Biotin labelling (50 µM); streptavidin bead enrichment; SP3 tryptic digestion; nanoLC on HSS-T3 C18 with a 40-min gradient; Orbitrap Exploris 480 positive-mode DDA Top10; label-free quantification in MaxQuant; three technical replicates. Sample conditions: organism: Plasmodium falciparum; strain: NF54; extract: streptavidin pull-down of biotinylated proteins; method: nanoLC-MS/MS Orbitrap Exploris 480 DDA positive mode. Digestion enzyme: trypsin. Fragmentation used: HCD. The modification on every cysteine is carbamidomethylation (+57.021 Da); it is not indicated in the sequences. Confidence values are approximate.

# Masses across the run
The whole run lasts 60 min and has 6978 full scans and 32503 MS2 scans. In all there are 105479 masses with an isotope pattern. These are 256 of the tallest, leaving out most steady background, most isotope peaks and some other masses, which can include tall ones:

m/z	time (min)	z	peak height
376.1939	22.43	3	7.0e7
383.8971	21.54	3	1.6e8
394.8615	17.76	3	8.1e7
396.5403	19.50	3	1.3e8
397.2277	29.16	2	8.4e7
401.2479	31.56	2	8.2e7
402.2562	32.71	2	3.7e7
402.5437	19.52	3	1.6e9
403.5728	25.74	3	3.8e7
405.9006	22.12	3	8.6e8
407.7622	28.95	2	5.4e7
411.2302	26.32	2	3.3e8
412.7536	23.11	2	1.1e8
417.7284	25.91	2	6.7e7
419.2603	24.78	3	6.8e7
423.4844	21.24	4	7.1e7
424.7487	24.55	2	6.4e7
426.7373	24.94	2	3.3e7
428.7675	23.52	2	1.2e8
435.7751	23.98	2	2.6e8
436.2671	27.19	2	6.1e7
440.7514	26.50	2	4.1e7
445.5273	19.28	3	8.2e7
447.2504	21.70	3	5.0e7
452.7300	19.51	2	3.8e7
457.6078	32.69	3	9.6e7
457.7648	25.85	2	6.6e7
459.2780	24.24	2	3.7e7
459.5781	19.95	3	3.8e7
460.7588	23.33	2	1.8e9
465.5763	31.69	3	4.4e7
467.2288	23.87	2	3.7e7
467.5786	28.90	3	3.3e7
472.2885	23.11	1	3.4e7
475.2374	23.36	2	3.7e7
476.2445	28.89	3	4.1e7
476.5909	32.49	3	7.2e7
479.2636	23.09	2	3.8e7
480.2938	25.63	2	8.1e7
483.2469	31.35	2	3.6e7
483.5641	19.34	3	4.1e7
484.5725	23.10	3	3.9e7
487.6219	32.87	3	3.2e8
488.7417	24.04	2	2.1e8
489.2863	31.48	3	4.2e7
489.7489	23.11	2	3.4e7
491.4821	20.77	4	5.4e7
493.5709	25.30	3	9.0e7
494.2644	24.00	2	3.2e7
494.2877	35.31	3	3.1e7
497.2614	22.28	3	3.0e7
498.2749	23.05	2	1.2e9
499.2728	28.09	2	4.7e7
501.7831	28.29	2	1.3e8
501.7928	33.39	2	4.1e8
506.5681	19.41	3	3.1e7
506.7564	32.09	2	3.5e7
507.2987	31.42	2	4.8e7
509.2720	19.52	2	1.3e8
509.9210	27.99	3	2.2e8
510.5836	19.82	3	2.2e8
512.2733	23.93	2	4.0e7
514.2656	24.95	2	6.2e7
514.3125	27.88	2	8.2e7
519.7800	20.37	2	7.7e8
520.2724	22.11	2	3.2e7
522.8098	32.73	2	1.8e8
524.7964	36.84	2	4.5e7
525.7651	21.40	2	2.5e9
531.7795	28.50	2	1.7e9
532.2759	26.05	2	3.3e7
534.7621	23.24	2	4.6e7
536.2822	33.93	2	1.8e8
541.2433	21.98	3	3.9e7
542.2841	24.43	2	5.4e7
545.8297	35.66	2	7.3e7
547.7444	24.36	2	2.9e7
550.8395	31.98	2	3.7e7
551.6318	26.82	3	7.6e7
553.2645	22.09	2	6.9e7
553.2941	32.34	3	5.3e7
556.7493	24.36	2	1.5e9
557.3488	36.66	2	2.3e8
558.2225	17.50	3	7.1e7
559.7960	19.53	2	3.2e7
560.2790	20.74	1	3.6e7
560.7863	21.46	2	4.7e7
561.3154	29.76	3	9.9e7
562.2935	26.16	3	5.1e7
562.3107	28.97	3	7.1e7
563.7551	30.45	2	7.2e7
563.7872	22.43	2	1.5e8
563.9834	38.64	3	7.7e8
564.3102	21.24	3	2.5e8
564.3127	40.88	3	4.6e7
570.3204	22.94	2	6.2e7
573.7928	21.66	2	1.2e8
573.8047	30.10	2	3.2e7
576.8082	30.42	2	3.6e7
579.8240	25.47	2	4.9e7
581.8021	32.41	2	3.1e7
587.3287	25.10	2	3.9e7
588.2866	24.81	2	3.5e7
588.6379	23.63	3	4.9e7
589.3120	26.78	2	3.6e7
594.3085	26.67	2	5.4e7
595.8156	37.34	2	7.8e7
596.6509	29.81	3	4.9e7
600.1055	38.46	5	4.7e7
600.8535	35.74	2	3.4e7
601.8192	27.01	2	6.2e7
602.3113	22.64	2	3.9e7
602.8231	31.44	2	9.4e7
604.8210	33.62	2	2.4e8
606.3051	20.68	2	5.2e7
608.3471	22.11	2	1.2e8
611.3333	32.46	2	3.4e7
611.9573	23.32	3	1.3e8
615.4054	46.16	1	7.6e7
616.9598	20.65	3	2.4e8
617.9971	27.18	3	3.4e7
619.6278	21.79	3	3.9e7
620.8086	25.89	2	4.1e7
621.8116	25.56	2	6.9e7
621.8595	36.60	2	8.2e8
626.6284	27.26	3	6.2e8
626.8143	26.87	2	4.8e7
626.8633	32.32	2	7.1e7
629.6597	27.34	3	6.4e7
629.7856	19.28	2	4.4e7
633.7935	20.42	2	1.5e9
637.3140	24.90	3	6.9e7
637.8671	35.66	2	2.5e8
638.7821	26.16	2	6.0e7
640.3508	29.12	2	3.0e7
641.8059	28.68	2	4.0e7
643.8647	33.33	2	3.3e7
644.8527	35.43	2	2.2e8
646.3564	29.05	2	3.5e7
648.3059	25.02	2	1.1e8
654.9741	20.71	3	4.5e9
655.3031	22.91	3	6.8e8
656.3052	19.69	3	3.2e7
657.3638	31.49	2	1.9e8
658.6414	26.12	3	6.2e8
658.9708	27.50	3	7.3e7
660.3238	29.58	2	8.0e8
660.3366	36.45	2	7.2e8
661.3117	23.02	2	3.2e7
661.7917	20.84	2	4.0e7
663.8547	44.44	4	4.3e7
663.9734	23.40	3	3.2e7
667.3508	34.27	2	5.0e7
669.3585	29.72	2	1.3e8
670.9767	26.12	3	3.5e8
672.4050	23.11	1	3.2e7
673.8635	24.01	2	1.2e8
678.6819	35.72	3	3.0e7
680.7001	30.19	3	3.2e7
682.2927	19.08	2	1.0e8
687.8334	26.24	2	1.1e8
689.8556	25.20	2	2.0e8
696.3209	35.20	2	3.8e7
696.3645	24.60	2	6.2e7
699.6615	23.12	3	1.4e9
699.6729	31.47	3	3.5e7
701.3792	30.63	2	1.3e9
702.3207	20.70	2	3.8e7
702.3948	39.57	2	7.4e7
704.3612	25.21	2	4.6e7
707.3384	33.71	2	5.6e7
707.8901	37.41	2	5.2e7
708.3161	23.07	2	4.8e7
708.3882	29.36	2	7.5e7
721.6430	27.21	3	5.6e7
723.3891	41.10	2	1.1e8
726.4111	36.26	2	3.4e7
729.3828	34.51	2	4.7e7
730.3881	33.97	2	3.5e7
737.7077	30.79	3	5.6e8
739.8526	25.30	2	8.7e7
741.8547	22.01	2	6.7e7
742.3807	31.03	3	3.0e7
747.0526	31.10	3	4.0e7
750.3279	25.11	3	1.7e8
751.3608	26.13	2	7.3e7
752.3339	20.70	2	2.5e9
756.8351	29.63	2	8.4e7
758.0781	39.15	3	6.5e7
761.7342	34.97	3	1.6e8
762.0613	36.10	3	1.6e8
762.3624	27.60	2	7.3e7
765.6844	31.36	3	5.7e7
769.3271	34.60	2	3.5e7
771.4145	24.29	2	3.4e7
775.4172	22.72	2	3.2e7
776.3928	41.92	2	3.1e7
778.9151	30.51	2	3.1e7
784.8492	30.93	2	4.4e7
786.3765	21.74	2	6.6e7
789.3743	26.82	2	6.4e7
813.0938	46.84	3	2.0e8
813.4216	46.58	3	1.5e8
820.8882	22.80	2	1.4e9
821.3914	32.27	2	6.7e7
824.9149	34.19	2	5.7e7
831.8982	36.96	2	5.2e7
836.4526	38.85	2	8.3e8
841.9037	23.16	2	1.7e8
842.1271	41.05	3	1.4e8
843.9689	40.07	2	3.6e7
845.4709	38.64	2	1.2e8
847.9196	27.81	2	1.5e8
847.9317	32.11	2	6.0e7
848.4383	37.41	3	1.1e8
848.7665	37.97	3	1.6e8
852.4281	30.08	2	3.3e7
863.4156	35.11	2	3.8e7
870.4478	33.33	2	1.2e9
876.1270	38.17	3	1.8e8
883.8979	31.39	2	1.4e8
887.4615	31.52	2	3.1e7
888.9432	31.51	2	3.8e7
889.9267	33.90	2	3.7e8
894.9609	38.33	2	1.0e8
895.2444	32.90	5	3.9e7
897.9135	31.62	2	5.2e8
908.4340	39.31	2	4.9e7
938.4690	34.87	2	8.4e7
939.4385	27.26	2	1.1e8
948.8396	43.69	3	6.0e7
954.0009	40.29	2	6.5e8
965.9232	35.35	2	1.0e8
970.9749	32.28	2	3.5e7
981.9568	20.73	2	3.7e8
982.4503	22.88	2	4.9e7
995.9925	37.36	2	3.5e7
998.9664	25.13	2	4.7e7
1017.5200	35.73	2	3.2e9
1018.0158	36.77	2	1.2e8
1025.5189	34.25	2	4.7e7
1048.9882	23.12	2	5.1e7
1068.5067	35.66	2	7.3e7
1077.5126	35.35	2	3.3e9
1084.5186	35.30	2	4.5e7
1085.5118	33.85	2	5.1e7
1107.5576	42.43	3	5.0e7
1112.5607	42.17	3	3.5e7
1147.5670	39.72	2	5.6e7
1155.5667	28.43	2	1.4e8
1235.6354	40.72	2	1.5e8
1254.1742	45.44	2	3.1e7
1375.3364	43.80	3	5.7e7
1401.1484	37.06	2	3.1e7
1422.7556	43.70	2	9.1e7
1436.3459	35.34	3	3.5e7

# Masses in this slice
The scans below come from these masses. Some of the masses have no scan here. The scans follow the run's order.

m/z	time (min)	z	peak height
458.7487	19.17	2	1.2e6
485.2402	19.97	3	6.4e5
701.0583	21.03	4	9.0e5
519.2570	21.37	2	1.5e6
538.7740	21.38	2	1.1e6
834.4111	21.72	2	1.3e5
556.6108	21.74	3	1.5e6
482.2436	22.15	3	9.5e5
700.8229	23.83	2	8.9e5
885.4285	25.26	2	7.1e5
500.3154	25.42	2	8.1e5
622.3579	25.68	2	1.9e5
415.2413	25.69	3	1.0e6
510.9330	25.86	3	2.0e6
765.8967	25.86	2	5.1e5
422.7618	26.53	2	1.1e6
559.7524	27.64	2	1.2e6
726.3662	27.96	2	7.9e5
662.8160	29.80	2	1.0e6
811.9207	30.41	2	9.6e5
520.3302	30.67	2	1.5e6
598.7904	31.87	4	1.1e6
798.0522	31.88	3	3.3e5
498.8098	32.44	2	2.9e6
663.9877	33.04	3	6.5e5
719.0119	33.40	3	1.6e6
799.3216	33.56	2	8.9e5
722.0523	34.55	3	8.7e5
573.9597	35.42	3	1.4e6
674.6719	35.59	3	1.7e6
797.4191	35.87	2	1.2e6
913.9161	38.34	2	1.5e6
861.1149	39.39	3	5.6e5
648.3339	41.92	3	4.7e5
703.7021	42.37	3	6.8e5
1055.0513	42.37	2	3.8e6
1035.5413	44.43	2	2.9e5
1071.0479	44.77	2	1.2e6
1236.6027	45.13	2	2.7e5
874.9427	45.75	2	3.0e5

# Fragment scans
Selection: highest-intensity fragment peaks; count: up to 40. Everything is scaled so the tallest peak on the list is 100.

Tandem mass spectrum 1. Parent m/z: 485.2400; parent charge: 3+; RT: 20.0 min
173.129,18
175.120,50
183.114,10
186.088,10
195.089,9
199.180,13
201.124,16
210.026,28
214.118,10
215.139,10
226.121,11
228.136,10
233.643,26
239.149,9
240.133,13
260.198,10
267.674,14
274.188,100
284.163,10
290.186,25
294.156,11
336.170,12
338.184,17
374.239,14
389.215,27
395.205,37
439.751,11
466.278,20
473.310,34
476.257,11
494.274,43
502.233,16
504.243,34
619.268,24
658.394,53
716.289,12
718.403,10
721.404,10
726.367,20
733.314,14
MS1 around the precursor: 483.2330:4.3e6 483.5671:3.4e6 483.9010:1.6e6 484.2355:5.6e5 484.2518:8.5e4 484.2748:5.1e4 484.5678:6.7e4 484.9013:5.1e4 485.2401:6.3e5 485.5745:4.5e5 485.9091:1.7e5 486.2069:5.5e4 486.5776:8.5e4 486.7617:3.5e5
Sequence: SIHGVLNNDDDVR, 99%
Matched peaks: 175.120 = y1 | 274.188 = y2 | 389.215 = y3 | 504.243 = y4 | 619.268 = y5 | 733.314 = y6 | 201.124 = b2 | 338.184 = b3 | 395.205 = b4 | 494.274 = b5 | 721.404 = b7 | 716.289 = y6-17 | 183.114 = b2-18 | 173.129 = a2 | 466.278 = a5 | 195.089 = HG internal | 228.136 = LN internal | 294.156 = HGV internal

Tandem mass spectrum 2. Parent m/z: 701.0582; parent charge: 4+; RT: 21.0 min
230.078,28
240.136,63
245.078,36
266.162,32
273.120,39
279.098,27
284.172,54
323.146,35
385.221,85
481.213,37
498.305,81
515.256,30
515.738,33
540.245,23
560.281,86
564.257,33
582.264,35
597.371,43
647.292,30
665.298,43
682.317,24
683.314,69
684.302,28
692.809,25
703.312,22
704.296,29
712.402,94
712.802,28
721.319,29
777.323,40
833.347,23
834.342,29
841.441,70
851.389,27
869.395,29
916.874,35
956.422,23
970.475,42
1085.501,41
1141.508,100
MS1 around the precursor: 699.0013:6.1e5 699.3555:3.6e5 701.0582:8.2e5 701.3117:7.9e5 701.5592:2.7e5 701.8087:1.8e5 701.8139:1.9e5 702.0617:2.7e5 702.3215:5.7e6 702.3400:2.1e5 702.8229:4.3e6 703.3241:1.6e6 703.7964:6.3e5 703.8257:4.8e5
Sequence: EKNDAYMKEEGEEYDEEDVITHK, 99%
Matched peaks: 284.172 = y2 | 385.221 = y3 | 498.305 = y4 | 597.371 = y5 | 712.402 = y6 | 841.441 = y7 | 970.475 = y8 | 1085.501 = y9 | 721.319 = b6 | 712.802 = b12^2+ | 777.323 = b13^2+ | 266.162 = y2-18 | 240.136 = b2-18 | 540.245 = b5-18 | 703.312 = b6-18 | 704.296 = b6-17 | 834.342 = b7-18 | 230.078 = ND internal | 245.078 = DE internal | 279.098 = YD internal

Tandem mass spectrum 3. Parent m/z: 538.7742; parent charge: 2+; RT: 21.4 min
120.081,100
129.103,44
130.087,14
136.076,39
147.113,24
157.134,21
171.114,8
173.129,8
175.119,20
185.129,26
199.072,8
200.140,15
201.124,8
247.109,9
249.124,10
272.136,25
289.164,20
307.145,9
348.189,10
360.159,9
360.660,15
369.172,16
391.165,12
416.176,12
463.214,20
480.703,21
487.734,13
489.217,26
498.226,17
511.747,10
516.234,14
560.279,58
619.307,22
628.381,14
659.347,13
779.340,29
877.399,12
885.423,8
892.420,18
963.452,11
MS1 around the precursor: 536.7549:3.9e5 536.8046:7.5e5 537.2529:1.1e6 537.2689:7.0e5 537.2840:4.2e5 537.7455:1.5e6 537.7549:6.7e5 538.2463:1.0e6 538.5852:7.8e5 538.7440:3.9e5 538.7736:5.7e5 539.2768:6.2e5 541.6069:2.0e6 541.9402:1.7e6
Sequence: IAICGVN[Deamidated]GSGK, 99%
Matched peaks: 147.113 = y1 | 348.189 = y4 | 463.214 = y5 | 619.307 = y7 | 779.340 = y8 | 892.420 = y9 | 963.452 = y10 | 185.129 = b2 | 129.103 = y1-18 | 130.087 = y1-17 | 157.134 = a2

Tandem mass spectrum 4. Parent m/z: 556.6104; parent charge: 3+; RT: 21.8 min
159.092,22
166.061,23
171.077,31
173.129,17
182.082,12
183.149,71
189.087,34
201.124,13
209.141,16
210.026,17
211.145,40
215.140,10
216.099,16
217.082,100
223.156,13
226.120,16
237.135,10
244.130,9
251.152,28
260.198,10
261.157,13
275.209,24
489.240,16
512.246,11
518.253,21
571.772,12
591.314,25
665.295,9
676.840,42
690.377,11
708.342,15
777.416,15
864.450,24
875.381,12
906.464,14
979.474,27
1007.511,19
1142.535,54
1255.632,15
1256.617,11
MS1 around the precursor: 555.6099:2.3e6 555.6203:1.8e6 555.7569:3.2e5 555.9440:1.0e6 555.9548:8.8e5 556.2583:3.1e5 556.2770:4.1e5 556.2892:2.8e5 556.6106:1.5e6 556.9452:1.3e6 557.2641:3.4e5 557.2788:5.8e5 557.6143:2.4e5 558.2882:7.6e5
Sequence: TDVPLYDSSVSNDKK, 99%
Matched peaks: 275.209 = y2 | 591.314 = y5 | 690.377 = y6 | 777.416 = y7 | 864.450 = y8 | 979.474 = y9 | 1142.535 = y10 | 571.772 = y10^2+ | 1255.632 = y11 | 676.840 = y12^2+ | 217.082 = b2 | 244.130 = y4-17^2+ | 189.087 = a2 | 183.149 = PL-28 internal | 211.145 = PL internal | 489.240 = PLYD internal

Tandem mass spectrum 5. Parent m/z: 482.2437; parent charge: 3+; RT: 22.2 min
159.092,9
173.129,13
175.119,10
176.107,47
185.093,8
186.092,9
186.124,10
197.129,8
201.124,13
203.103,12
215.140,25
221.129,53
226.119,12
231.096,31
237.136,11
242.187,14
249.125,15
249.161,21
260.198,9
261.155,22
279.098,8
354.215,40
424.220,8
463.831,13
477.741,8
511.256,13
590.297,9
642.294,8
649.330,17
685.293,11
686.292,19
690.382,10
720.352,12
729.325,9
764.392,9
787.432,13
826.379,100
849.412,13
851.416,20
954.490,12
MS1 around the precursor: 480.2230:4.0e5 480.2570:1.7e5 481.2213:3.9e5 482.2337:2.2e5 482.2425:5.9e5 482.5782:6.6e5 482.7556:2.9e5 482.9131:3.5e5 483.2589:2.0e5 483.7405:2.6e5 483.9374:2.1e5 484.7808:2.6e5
Sequence: FTELKPSMSYNK, 99%
Matched peaks: 261.155 = y2 | 424.220 = y3 | 511.256 = y4 | 642.294 = y5 | 729.325 = y6 | 826.379 = y7 | 477.741 = y8^2+ | 649.330 = y11^2+ | 249.125 = b2 | 590.297 = y10-17^2+ | 221.129 = a2

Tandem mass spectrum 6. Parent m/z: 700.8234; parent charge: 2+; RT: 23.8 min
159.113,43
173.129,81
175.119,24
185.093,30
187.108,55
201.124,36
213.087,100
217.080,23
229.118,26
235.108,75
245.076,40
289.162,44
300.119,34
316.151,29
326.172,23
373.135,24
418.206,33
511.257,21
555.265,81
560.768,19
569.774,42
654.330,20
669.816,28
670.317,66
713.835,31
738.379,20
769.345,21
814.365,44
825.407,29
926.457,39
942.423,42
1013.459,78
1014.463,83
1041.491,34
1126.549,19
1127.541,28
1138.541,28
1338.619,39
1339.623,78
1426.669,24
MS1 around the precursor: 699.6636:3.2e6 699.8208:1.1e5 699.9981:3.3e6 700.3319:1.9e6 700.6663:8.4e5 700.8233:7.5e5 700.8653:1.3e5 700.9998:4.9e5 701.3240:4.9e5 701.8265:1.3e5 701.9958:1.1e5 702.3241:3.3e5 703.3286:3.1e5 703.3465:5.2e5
Sequence: DFPDTSGGISYNK, 99%
Matched peaks: 511.257 = y4 | 738.379 = y7 | 825.407 = y8 | 926.457 = y9 | 1041.491 = y10 | 1138.541 = y11 | 569.774 = y11^2+ | 560.768 = y11-18^2+ | 235.108 = a2
Likely interfering peptide: VSIDEQSPDIAQCVHENR (3+), giving 175.119 = y1 | 187.108 = b2 | 289.162 = y2 | 418.206 = y3 | 555.265 = y4 | 654.330 = y5 | 814.365 = y6 | 942.423 = y7 | 1013.459 = y8 | 1126.549 = y9 | 1338.619 = y11

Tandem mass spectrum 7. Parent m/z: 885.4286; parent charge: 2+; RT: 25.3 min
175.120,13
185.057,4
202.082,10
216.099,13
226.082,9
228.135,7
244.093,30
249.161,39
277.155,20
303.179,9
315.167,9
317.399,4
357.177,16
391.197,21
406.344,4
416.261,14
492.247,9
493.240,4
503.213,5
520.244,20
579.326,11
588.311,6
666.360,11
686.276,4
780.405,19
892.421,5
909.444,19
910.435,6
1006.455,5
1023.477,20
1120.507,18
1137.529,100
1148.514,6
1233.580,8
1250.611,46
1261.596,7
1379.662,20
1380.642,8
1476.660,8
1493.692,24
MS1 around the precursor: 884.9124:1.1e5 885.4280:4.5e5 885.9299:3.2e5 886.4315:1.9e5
Sequence: YLNEINNENSYLQR, 99%
Matched peaks: 175.120 = y1 | 303.179 = y2 | 416.261 = y3 | 579.326 = y4 | 666.360 = y5 | 780.405 = y6 | 909.444 = y7 | 1023.477 = y8 | 1137.529 = y9 | 1250.611 = y10 | 1379.662 = y11 | 1493.692 = y12 | 277.155 = b2 | 391.197 = b3 | 520.244 = b4 | 892.421 = y7-17 | 1006.455 = y8-17 | 1120.507 = y9-17 | 1233.580 = y10-17 | 1476.660 = y12-17 | 503.213 = b4-17 | 249.161 = a2 | 492.247 = a4 | 202.082 = NS internal | 216.099 = NE-28 internal | 226.082 = NE-18 internal | 228.135 = LN internal | 244.093 = NE internal | 357.177 = LNE internal

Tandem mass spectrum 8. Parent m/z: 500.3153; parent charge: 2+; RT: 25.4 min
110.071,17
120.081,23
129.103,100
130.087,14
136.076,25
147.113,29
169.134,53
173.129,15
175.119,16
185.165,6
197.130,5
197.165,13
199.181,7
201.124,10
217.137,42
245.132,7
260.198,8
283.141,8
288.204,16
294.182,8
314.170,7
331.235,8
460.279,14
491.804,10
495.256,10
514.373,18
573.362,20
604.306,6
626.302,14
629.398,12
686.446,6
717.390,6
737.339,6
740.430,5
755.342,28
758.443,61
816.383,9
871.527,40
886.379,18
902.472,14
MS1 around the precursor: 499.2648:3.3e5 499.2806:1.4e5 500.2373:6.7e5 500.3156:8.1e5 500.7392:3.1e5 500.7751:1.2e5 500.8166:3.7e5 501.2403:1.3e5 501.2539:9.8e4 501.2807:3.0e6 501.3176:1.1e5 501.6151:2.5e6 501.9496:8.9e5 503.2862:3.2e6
Sequence: KIEDIIIR, 99%
Matched peaks: 175.119 = y1 | 288.204 = y2 | 514.373 = y4 | 629.398 = y5 | 758.443 = y6 | 871.527 = y7 | 740.430 = y6-18 | 491.804 = precursor-17^2+
Likely interfering peptide: LMEMSNFK (2+), giving 147.113 = y1 | 245.132 = b2 | 294.182 = y2 | 495.256 = y4 | 626.302 = y5 | 755.342 = y6 | 886.379 = y7

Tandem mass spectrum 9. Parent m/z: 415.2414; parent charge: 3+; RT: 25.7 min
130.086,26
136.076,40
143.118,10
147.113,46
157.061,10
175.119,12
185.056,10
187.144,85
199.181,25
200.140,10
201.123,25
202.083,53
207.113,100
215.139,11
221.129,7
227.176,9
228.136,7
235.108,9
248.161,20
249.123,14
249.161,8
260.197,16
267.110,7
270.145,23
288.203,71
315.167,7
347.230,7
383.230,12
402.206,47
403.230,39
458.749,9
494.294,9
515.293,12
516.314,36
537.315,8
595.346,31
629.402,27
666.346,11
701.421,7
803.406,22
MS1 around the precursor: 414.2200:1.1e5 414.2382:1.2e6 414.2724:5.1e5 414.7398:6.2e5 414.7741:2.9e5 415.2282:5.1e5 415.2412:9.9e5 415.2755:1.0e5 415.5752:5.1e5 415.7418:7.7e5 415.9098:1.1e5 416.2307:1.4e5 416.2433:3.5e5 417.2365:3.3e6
Sequence: TILIHEYNLK, 99%
Matched peaks: 147.113 = y1 | 260.197 = y2 | 666.346 = y5 | 803.406 = y6 | 402.206 = y6^2+ | 458.749 = y7^2+ | 515.293 = y8^2+ | 215.139 = b2 | 130.086 = y1-17 | 187.144 = a2 | 136.076 = immonium Y
Likely interfering peptide: SNIIDLR (2+), giving 175.119 = y1 | 202.083 = b2 | 288.203 = y2 | 315.167 = b3 | 403.230 = y3 | 516.314 = y4 | 629.402 = y5

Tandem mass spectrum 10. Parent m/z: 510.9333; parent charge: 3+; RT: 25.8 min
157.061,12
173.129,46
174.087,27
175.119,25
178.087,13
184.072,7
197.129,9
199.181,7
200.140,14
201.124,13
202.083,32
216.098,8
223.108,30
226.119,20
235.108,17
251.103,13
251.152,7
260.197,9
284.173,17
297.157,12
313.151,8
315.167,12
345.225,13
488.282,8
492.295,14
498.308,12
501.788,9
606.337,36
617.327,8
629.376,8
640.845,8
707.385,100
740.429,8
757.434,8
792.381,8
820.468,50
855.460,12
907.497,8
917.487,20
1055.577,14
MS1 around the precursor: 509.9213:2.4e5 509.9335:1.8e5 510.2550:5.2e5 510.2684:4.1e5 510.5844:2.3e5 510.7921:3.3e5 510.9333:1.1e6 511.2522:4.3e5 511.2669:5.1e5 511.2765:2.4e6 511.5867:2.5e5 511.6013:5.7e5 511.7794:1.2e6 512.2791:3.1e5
Sequence: YSPQSIDELTIHK, 99%
Matched peaks: 284.173 = y2 | 498.308 = y4 | 740.429 = y6 | 855.460 = y7 | 1055.577 = y9 | 640.845 = y11^2+ | 251.103 = b2 | 223.108 = a2

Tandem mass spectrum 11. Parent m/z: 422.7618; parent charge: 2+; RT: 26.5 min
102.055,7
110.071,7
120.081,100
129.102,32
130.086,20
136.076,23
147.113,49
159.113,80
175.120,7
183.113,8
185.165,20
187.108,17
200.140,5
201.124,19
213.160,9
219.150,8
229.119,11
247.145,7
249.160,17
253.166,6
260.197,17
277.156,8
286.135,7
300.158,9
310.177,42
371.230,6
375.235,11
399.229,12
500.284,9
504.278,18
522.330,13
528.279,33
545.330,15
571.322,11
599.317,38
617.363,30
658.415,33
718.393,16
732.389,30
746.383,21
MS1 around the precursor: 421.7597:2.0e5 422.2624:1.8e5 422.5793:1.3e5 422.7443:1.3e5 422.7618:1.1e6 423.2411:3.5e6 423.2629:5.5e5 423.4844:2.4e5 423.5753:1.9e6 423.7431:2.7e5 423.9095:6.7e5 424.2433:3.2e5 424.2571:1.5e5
Sequence: SVIGEVIK, 95%
Matched peaks: 147.113 = y1 | 260.197 = y2 | 545.330 = y5 | 658.415 = y6 | 187.108 = b2 | 129.102 = y1-18 | 130.086 = y1-17 | 159.113 = a2 | 300.158 = IGE internal | 102.055 = immonium E
Likely interfering peptide: LREEAFVIYK (3+), giving 310.177 = y2 | 522.330 = y4 | 528.279 = b4 | 599.317 = b5 | 746.383 = b6

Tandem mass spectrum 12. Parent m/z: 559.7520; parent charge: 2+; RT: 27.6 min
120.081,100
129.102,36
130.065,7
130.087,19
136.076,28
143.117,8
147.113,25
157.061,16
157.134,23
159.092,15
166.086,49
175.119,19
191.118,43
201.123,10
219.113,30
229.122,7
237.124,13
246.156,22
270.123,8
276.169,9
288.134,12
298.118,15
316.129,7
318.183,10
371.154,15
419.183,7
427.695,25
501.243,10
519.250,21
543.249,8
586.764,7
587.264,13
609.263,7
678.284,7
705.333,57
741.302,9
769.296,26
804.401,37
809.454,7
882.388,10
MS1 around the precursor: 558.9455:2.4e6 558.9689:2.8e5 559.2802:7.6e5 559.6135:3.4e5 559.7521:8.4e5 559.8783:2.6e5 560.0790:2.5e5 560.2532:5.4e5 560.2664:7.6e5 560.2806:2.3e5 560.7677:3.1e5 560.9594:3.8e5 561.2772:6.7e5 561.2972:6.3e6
Sequence: LDEHNCLAF, 99%
Matched peaks: 166.086 = y1 | 237.124 = y2 | 229.122 = b2 | 609.263 = b5 | 769.296 = b6 | 882.388 = b7 | 219.113 = y2-18 | 201.123 = a2 | 741.302 = a6 | 120.081 = immonium F

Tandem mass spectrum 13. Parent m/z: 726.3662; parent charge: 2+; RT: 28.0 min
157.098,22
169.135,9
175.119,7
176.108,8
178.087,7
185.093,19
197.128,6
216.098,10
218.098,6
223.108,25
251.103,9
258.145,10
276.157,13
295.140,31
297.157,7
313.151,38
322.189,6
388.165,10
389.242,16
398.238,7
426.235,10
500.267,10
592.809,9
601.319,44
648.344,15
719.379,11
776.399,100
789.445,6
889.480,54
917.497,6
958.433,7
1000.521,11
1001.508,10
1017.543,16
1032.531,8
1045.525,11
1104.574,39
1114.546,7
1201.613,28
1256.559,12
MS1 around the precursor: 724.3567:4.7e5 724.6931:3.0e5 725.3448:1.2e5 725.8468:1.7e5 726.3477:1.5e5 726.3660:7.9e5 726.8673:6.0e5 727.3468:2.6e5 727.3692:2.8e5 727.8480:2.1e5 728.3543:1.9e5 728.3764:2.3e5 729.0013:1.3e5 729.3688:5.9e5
Sequence: YSPSQIGACVLEK, 99%
Matched peaks: 276.157 = y2 | 389.242 = y3 | 648.344 = y5 | 719.379 = y6 | 776.399 = y7 | 889.480 = y8 | 1017.543 = y9 | 1104.574 = y10 | 601.319 = y11^2+ | 251.103 = b2 | 258.145 = y2-18 | 1000.521 = y9-17 | 500.267 = y9-18^2+ | 592.809 = y11-17^2+ | 223.108 = a2 | 157.098 = SP-28 internal | 185.093 = SP internal | 216.098 = SQ internal | 295.140 = PSQ-18 internal | 313.151 = PSQ internal | 388.165 = GACV internal | 426.235 = PSQI internal

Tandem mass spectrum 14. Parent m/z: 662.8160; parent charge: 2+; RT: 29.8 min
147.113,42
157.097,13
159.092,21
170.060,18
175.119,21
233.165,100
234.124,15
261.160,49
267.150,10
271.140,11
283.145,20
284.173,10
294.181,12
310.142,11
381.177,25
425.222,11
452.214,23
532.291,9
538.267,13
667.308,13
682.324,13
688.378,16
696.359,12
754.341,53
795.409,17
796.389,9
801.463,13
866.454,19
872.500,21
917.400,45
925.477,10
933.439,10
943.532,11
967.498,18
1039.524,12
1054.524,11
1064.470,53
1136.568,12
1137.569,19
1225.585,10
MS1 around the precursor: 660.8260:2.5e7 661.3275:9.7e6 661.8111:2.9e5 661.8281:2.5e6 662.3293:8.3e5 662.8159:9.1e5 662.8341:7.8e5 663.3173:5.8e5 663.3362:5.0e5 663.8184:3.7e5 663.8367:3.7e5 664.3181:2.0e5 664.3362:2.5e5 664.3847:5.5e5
Sequence: LFFYSENNYK, 99%
Matched peaks: 147.113 = y1 | 538.267 = y4 | 667.308 = y5 | 754.341 = y6 | 917.400 = y7 | 1064.470 = y8 | 261.160 = b2 | 233.165 = a2

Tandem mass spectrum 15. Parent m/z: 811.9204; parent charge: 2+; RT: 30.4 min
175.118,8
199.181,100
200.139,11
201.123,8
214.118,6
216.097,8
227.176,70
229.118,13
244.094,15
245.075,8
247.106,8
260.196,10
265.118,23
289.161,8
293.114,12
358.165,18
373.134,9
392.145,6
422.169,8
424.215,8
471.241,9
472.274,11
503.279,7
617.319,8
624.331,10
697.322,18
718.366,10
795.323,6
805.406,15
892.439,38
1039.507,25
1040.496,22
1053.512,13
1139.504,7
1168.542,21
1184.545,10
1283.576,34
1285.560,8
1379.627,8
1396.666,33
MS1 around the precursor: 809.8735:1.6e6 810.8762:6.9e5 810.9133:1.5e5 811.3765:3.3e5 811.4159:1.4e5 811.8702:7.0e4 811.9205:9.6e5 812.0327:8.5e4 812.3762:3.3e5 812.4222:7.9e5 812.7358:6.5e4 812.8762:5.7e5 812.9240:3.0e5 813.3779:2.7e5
Sequence: IIIDEFSSTNNEIK, 99%
Matched peaks: 260.196 = y2 | 503.279 = y4 | 617.319 = y5 | 718.366 = y6 | 805.406 = y7 | 892.439 = y8 | 1039.507 = y9 | 1168.542 = y10 | 1283.576 = y11 | 1396.666 = y12 | 227.176 = b2 | 1379.627 = y12-17 | 199.181 = a2 | 201.123 = ID-28 internal | 216.097 = TN internal | 229.118 = ID internal | 244.094 = NE internal | 245.075 = DE internal | 392.145 = DEF internal

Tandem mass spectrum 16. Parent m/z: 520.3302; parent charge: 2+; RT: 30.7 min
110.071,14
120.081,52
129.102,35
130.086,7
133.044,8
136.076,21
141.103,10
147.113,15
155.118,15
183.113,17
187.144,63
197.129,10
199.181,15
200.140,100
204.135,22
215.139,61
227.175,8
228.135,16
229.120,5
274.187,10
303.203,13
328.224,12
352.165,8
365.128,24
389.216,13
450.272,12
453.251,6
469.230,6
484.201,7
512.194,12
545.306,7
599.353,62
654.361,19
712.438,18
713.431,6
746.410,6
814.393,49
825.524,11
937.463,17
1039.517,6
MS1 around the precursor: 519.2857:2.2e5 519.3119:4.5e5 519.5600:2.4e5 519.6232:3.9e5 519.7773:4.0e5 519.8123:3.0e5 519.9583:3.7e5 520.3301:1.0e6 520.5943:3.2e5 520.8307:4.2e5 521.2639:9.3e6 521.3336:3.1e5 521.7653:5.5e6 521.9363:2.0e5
Sequence: TLIIPLNQK, 99%
Matched peaks: 147.113 = y1 | 389.216 = y3 | 599.353 = y5 | 712.438 = y6 | 825.524 = y7 | 215.139 = b2 | 328.224 = b3 | 129.102 = y1-18 | 130.086 = y1-17 | 197.129 = b2-18 | 187.144 = a2

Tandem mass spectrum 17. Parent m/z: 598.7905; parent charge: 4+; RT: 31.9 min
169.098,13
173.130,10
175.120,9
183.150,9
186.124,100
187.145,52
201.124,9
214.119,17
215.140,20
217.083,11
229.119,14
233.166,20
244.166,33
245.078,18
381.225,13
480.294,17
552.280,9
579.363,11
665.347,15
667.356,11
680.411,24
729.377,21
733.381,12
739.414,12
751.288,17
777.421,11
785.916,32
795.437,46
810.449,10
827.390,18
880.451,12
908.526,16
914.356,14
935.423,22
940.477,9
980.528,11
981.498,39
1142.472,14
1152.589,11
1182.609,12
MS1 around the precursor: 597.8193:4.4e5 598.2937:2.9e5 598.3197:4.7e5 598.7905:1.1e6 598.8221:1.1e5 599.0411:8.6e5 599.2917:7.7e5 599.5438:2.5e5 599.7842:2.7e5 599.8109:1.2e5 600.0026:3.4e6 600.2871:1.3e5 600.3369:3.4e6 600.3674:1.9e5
Sequence: NVYDKDNDYIDELDTVVHPK, 90%
Matched peaks: 244.166 = y2 | 381.225 = y3 | 480.294 = y4 | 579.363 = y5 | 680.411 = y6 | 795.437 = y7 | 908.526 = y8 | 1152.589 = y10 | 214.119 = b2 | 777.421 = y7-18 | 186.124 = a2

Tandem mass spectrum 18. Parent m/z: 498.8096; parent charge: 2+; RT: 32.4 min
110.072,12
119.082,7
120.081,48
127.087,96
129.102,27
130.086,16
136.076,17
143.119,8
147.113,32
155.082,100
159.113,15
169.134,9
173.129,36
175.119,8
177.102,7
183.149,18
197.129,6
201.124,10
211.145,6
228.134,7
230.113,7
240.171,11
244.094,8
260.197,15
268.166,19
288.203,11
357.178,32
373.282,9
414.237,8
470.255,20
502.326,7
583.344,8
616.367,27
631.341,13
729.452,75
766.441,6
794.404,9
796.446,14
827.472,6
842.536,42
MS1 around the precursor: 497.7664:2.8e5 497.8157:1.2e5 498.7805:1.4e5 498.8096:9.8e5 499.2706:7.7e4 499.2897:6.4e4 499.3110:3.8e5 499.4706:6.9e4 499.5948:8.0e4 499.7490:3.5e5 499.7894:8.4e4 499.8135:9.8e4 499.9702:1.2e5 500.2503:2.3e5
Sequence: GPILNELIK, 99%
Matched peaks: 147.113 = y1 | 260.197 = y2 | 373.282 = y3 | 502.326 = y4 | 616.367 = y5 | 729.452 = y6 | 842.536 = y7 | 155.082 = b2 | 268.166 = b3 | 129.102 = y1-18 | 130.086 = y1-17 | 127.087 = a2 | 240.171 = a3 | 183.149 = PI-28 internal | 211.145 = PI internal | 228.134 = LN internal | 244.094 = NE internal | 357.178 = LNE internal

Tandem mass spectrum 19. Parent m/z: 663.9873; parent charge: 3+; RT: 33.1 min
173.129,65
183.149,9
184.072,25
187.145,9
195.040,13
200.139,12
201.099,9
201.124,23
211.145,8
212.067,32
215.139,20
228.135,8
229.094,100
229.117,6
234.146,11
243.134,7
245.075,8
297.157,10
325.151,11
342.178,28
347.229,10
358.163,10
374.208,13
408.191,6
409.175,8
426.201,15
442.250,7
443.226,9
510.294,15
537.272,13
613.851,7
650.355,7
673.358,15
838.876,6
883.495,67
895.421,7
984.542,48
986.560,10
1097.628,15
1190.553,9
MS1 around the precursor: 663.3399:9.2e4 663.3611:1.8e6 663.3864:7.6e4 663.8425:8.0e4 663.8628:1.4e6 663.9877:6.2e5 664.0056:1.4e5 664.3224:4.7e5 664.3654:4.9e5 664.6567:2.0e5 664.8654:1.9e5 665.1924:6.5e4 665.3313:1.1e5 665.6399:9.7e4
Sequence: SLLDELENENNEWKEK, 60%
Matched peaks: 1190.553 = y9 | 838.876 = y13^2+ | 895.421 = y14^2+ | 201.124 = b2 | 173.129 = a2
Likely interfering peptide: NNITPLYYLSK (2+), giving 229.094 = b2 | 234.146 = y2 | 342.178 = b3 | 347.229 = y3 | 443.226 = b4 | 510.294 = y4 | 673.358 = y5 | 883.495 = y7 | 984.542 = y8 | 1097.628 = y9

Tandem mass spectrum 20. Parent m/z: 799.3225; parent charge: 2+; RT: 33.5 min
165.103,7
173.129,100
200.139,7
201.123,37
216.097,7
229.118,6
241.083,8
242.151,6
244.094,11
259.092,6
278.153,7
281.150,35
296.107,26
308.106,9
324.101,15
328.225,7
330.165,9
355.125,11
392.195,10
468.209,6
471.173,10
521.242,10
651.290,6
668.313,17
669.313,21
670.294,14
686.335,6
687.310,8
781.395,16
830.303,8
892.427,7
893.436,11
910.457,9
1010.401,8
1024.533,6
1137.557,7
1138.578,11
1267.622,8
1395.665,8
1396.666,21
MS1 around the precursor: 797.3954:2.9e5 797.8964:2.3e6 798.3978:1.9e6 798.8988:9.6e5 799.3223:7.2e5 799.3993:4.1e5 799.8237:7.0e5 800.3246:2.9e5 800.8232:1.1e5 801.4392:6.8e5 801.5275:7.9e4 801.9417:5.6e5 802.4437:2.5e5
Sequence: LDTNNECYFCYV, 90%
Matched peaks: 281.150 = y2 | 229.118 = b2 | 330.165 = b3 | 1010.401 = b8 | 830.303 = b7-17 | 201.123 = a2

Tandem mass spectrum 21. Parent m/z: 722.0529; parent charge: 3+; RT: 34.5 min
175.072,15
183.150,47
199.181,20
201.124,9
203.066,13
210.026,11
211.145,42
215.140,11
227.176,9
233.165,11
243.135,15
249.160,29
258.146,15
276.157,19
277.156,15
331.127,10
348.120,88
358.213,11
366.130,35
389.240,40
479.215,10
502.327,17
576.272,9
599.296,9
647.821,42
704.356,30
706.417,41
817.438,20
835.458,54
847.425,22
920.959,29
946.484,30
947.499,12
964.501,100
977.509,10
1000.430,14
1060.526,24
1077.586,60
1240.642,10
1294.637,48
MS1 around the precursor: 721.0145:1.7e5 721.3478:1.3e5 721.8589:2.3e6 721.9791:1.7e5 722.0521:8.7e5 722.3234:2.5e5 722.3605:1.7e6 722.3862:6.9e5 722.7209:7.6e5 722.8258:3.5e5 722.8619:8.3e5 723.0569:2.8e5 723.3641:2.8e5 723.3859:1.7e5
Sequence: IPLFSAAGLPHNEIGAQICR, 90%
Matched peaks: 704.356 = y6 | 817.438 = y7 | 946.484 = y8 | 1060.526 = y9 | 599.296 = y10^2+ | 1294.637 = y11 | 647.821 = y11^2+ | 847.425 = y16^2+ | 920.959 = y17^2+ | 977.509 = y18^2+ | 211.145 = b2 | 183.150 = a2 | 358.213 = PLF internal
Likely interfering peptide: DSYLEEGFILEK (2+), giving 203.066 = b2 | 276.157 = y2 | 366.130 = b3 | 389.240 = y3 | 479.215 = b4 | 502.327 = y4 | 706.417 = y6 | 835.458 = y7 | 964.501 = y8 | 1077.586 = y9

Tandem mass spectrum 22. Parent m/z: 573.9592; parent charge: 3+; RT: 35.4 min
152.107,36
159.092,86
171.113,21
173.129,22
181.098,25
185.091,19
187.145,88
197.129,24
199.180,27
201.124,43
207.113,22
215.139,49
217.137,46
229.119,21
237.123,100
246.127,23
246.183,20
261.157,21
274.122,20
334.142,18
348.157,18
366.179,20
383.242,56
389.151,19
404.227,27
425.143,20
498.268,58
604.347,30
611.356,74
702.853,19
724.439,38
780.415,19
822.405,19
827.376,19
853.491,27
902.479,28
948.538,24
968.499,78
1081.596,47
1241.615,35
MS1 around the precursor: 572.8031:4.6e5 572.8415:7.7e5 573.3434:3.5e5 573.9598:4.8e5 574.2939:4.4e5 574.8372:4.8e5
Sequence: LTTYCLDEIIDHVK, 99%
Matched peaks: 246.183 = y2 | 383.242 = y3 | 498.268 = y4 | 611.356 = y5 | 724.439 = y6 | 853.491 = y7 | 968.499 = y8 | 1081.596 = y9 | 1241.615 = y10 | 702.853 = y11^2+ | 215.139 = b2 | 197.129 = b2-18 | 187.145 = a2 | 201.124 = LD-28 internal | 229.119 = LD internal | 246.127 = CL-28 internal | 274.122 = CL internal | 366.179 = IDH internal | 389.151 = CLD internal

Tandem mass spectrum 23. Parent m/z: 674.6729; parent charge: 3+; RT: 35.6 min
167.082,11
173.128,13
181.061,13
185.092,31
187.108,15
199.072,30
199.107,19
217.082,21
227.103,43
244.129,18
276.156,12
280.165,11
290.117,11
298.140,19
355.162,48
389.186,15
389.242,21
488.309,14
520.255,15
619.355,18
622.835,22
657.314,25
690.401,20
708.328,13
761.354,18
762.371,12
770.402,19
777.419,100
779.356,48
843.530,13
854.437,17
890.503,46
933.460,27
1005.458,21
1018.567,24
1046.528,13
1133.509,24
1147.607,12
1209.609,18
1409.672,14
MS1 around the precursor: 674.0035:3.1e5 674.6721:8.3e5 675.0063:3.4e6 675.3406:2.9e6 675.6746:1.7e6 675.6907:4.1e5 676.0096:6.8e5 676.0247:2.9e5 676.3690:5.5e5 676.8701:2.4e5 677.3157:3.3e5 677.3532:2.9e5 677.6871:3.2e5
Sequence: ESVPSIAEYLYLHNQMK, 99%
Matched peaks: 520.255 = y4 | 657.314 = y5 | 770.402 = y6 | 933.460 = y7 | 1209.609 = y9 | 217.082 = b2 | 389.186 = y3-17 | 199.072 = b2-18 | 298.140 = b3-18

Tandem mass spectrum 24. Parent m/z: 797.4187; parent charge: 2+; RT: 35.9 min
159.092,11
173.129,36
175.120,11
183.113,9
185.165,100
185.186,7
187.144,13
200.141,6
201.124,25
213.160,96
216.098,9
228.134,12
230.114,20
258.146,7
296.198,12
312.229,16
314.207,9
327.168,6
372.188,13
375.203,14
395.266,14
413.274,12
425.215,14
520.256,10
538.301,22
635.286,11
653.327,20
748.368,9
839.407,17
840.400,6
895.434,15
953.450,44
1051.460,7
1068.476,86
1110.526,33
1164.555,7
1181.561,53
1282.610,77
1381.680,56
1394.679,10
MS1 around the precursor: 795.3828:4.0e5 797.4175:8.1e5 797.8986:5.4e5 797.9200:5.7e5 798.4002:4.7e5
Sequence: VIVTIDNWDIYSR, 99%
Matched peaks: 175.120 = y1 | 425.215 = y3 | 538.301 = y4 | 653.327 = y5 | 839.407 = y6 | 953.450 = y7 | 1068.476 = y8 | 1181.561 = y9 | 1282.610 = y10 | 1381.680 = y11 | 213.160 = b2 | 312.229 = b3 | 413.274 = b4 | 1051.460 = y8-17 | 395.266 = b4-18 | 185.165 = a2 | 173.129 = VT-28 internal | 183.113 = VT-18 internal | 201.124 = VT internal | 296.198 = IVT-18 internal | 314.207 = IVT internal | 159.092 = immonium W

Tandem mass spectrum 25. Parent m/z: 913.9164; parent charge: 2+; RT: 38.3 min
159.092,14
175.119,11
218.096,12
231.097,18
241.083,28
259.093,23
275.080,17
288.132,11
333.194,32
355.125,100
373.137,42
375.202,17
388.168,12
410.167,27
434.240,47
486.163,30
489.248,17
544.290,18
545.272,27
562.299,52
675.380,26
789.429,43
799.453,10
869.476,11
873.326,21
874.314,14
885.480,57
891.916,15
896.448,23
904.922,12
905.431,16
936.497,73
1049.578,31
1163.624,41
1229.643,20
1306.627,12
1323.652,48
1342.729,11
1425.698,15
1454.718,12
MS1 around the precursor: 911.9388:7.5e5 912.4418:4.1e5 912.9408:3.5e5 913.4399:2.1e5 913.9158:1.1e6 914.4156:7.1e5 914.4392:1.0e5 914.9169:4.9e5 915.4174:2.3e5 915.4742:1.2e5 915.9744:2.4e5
Sequence: EENMCNLFNIQTWK, 99%
Matched peaks: 333.194 = y2 | 434.240 = y3 | 562.299 = y4 | 675.380 = y5 | 789.429 = y6 | 936.497 = y7 | 1049.578 = y8 | 1163.624 = y9 | 1323.652 = y10 | 259.093 = b2 | 373.137 = b3 | 544.290 = y4-18 | 545.272 = y4-17 | 1306.627 = y10-17 | 241.083 = b2-18 | 355.125 = b3-18 | 486.163 = b4-18 | 873.326 = b7-18 | 874.314 = b7-17 | 231.097 = a2 | 904.922 = precursor-18^2+ | 275.080 = CN internal | 375.202 = NLF internal | 388.168 = CNL internal | 489.248 = NLFN internal | 159.092 = immonium W | 905.431 = precursor-18^2+ iso1

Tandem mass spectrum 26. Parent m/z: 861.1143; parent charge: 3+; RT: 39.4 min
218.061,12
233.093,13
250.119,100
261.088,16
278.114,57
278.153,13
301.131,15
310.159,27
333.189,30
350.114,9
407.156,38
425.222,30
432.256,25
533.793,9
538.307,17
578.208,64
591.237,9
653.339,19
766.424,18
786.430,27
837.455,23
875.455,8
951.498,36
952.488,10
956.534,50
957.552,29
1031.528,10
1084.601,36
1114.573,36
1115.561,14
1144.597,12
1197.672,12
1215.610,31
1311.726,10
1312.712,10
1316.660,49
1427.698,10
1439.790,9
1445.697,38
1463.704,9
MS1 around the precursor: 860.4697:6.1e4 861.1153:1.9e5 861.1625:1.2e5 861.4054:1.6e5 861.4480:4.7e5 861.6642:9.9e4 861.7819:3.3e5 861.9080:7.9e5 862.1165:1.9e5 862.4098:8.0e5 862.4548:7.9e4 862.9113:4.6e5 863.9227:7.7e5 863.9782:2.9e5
Sequence: GVWNLDEQTVQNLQGLK[Biotin]VSAR, 40%
Matched peaks: 333.189 = y3 | 432.256 = y4 | 786.430 = y5 | 956.534 = y7 | 1084.601 = y8 | 1197.672 = y9 | 1311.726 = y10 | 1439.790 = y11 | 533.793 = y8-18^2+

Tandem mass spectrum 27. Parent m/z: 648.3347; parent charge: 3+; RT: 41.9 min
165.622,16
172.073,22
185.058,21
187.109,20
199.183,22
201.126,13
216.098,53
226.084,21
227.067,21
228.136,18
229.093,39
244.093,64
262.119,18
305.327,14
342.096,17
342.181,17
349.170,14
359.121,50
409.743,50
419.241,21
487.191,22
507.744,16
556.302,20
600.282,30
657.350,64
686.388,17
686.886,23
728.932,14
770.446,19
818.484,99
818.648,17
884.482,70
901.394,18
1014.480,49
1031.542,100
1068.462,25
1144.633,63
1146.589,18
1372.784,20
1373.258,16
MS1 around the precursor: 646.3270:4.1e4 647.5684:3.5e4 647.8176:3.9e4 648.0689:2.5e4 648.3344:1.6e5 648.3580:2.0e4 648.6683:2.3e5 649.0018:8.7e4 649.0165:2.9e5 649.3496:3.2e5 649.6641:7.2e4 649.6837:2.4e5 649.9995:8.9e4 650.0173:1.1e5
Sequence: NEDVNGGLLFNITHLMR, 99%
Matched peaks: 419.241 = y3 | 556.302 = y4 | 657.350 = y5 | 770.446 = y6 | 884.482 = y7 | 1031.542 = y8 | 1144.633 = y9 | 686.388 = y12^2+ | 244.093 = b2 | 359.121 = b3 | 226.084 = b2-18 | 227.067 = b2-17 | 342.096 = b3-17 | 216.098 = a2 | 172.073 = NG internal | 228.136 = NI internal | 229.093 = NGG internal | 262.119 = FN internal | 342.181 = NGGL internal | 686.886 = y12^2+ iso1

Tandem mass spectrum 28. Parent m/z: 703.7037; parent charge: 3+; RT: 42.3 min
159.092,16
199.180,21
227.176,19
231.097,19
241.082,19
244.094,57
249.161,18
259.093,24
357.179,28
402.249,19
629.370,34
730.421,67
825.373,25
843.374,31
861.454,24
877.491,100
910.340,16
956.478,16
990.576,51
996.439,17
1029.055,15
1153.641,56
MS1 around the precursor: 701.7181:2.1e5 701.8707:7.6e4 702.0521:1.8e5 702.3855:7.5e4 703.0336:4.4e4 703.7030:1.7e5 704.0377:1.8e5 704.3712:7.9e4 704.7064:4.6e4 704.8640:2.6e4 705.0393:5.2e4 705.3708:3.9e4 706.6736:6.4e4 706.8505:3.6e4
Sequence: EEIVENEIYIFTNINIR, 99%
Matched peaks: 402.249 = y3 | 629.370 = y5 | 730.421 = y6 | 877.491 = y7 | 990.576 = y8 | 1153.641 = y9 | 259.093 = b2 | 843.374 = b7 | 241.082 = b2-18 | 231.097 = a2 | 244.094 = EN internal | 357.179 = NEI internal

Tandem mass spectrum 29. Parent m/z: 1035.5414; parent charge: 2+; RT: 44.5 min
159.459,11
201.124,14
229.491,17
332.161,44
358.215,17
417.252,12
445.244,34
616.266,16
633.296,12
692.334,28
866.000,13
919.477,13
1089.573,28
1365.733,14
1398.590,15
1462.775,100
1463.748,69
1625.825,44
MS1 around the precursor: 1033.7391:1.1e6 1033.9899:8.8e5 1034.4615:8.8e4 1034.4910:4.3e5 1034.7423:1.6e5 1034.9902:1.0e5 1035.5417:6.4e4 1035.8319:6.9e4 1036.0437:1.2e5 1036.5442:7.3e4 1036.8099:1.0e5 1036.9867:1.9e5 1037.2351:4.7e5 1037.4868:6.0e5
Sequence: SPFIYPLYGLGGIPEGFSR, 90%
Matched peaks: 692.334 = y6 | 919.477 = y9 | 1089.573 = y11 | 1365.733 = y13 | 1462.775 = y14 | 1625.825 = y15 | 332.161 = b3 | 445.244 = b4 | 417.252 = a4 | 358.215 = PFI internal

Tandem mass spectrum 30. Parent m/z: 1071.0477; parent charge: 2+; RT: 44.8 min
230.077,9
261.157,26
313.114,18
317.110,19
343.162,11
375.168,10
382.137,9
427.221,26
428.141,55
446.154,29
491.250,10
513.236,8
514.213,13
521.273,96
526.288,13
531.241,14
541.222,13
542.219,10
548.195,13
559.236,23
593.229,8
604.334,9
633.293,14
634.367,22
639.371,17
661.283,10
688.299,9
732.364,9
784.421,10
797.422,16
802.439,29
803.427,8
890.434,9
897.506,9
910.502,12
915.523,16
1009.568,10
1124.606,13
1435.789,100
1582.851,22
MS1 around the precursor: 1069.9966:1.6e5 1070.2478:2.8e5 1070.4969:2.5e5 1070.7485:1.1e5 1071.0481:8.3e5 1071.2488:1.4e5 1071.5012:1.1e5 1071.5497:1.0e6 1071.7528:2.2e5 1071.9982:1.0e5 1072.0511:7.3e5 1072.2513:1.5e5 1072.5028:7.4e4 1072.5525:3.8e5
Sequence: ESNDLFPTIDVLYLPYNK, 99%
Matched peaks: 261.157 = y2 | 521.273 = y4 | 634.367 = y5 | 797.422 = y6 | 910.502 = y7 | 1009.568 = y8 | 1124.606 = y9 | 1435.789 = y12 | 1582.851 = y13 | 446.154 = b4 | 559.236 = b5 | 313.114 = b3-18 | 428.141 = b4-18 | 541.222 = b5-18 | 542.219 = b5-17 | 688.299 = b6-18 | 531.241 = a5 | 230.077 = ND internal | 317.110 = SND internal | 343.162 = NDL internal | 375.168 = PYN internal | 427.221 = PTID internal | 491.250 = DVLY internal | 526.288 = PTIDV internal | 639.371 = PTIDVL internal

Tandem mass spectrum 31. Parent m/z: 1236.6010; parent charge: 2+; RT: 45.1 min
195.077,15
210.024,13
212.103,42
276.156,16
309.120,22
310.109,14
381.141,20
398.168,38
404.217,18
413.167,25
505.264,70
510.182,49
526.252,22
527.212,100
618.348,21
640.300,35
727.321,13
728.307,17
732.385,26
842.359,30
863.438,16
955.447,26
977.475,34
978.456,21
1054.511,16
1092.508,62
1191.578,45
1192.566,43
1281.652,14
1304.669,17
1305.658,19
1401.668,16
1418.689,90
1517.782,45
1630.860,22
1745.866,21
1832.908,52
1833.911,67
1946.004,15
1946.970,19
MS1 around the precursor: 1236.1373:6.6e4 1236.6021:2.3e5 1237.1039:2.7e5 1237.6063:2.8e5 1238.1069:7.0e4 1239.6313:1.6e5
Sequence: NPDAEISDLVNLVDNMNITQEK, 99%
Matched peaks: 276.156 = y2 | 404.217 = y3 | 505.264 = y4 | 618.348 = y5 | 732.385 = y6 | 863.438 = y7 | 977.475 = y8 | 1092.508 = y9 | 1191.578 = y10 | 1304.669 = y11 | 1418.689 = y12 | 1517.782 = y13 | 1630.860 = y14 | 1745.866 = y15 | 1832.908 = y16 | 1946.004 = y17 | 212.103 = b2 | 398.168 = b4 | 527.212 = b5 | 640.300 = b6 | 727.321 = b7 | 842.359 = b8 | 955.447 = b9 | 1054.511 = b10 | 1281.652 = b12 | 1401.668 = y12-17 | 195.077 = b2-17 | 309.120 = b3-18 | 310.109 = b3-17 | 381.141 = b4-17 | 510.182 = b5-17 | 413.167 = PDAE internal | 526.252 = PDAEI internal | 1833.911 = y16 iso1

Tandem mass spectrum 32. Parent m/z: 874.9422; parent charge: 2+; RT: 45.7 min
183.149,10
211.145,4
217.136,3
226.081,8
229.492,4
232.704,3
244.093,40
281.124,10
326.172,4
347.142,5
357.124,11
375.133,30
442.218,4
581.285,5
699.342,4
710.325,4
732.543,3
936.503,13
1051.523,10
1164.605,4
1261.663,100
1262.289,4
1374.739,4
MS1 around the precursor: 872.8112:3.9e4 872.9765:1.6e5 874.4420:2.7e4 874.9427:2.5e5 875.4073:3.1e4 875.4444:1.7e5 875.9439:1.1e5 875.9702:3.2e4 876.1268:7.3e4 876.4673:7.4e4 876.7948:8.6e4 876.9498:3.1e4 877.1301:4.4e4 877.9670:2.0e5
Sequence: ENMIPIDLLEFCVR, 99%
Matched peaks: 581.285 = y4 | 710.325 = y5 | 936.503 = y7 | 1051.523 = y8 | 1164.605 = y9 | 1261.663 = y10 | 1374.739 = y11 | 244.093 = b2 | 375.133 = b3 | 226.081 = b2-18 | 357.124 = b3-18 | 347.142 = a3 | 183.149 = IP-28 internal | 211.145 = IP internal | 326.172 = PID internal

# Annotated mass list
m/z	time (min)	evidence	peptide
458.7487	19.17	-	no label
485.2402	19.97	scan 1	SIHGVLNNDDDVR
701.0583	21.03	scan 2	EKNDAYMKEEGEEYDEEDVITHK
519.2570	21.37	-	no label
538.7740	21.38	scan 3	IAICGVN[Deamidated]GSGK
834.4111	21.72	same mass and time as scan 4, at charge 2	TDVPLYDSSVSNDKK
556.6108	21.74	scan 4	TDVPLYDSSVSNDKK
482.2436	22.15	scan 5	FTELKPSMSYNK
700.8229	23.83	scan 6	DFPDTSGGISYNK
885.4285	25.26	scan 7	YLNEINNENSYLQR
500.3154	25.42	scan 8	KIEDIIIR
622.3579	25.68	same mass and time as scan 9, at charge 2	TILIHEYNLK
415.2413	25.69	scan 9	TILIHEYNLK
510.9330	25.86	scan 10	YSPQSIDELTIHK
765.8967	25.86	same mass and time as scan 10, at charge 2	YSPQSIDELTIHK
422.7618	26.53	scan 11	SVIGEVIK
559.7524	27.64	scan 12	LDEHNCLAF
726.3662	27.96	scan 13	YSPSQIGACVLEK
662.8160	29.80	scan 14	LFFYSENNYK
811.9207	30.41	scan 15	IIIDEFSSTNNEIK
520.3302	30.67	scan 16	TLIIPLNQK
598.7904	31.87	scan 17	NVYDKDNDYIDELDTVVHPK
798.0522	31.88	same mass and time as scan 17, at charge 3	NVYDKDNDYIDELDTVVHPK
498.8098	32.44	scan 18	GPILNELIK
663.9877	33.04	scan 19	SLLDELENENNEWKEK (uncertain)
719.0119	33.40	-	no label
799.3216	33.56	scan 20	LDTNNECYFCYV
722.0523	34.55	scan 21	IPLFSAAGLPHNEIGAQICR
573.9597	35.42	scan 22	LTTYCLDEIIDHVK
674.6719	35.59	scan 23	ESVPSIAEYLYLHNQMK
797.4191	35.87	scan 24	VIVTIDNWDIYSR
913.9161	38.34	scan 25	EENMCNLFNIQTWK
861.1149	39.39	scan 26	GVWNLDEQTVQNLQGLK[Biotin]VSAR (only a guess)
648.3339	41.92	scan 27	NEDVNGGLLFNITHLMR
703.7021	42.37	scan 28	EEIVENEIYIFTNINIR
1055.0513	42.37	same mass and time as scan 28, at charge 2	EEIVENEIYIFTNINIR
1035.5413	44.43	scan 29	SPFIYPLYGLGGIPEGFSR
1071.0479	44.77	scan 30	ESNDLFPTIDVLYLPYNK
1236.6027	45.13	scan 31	NPDAEISDLVNLVDNMNITQEK
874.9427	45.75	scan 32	ENMIPIDLLEFCVR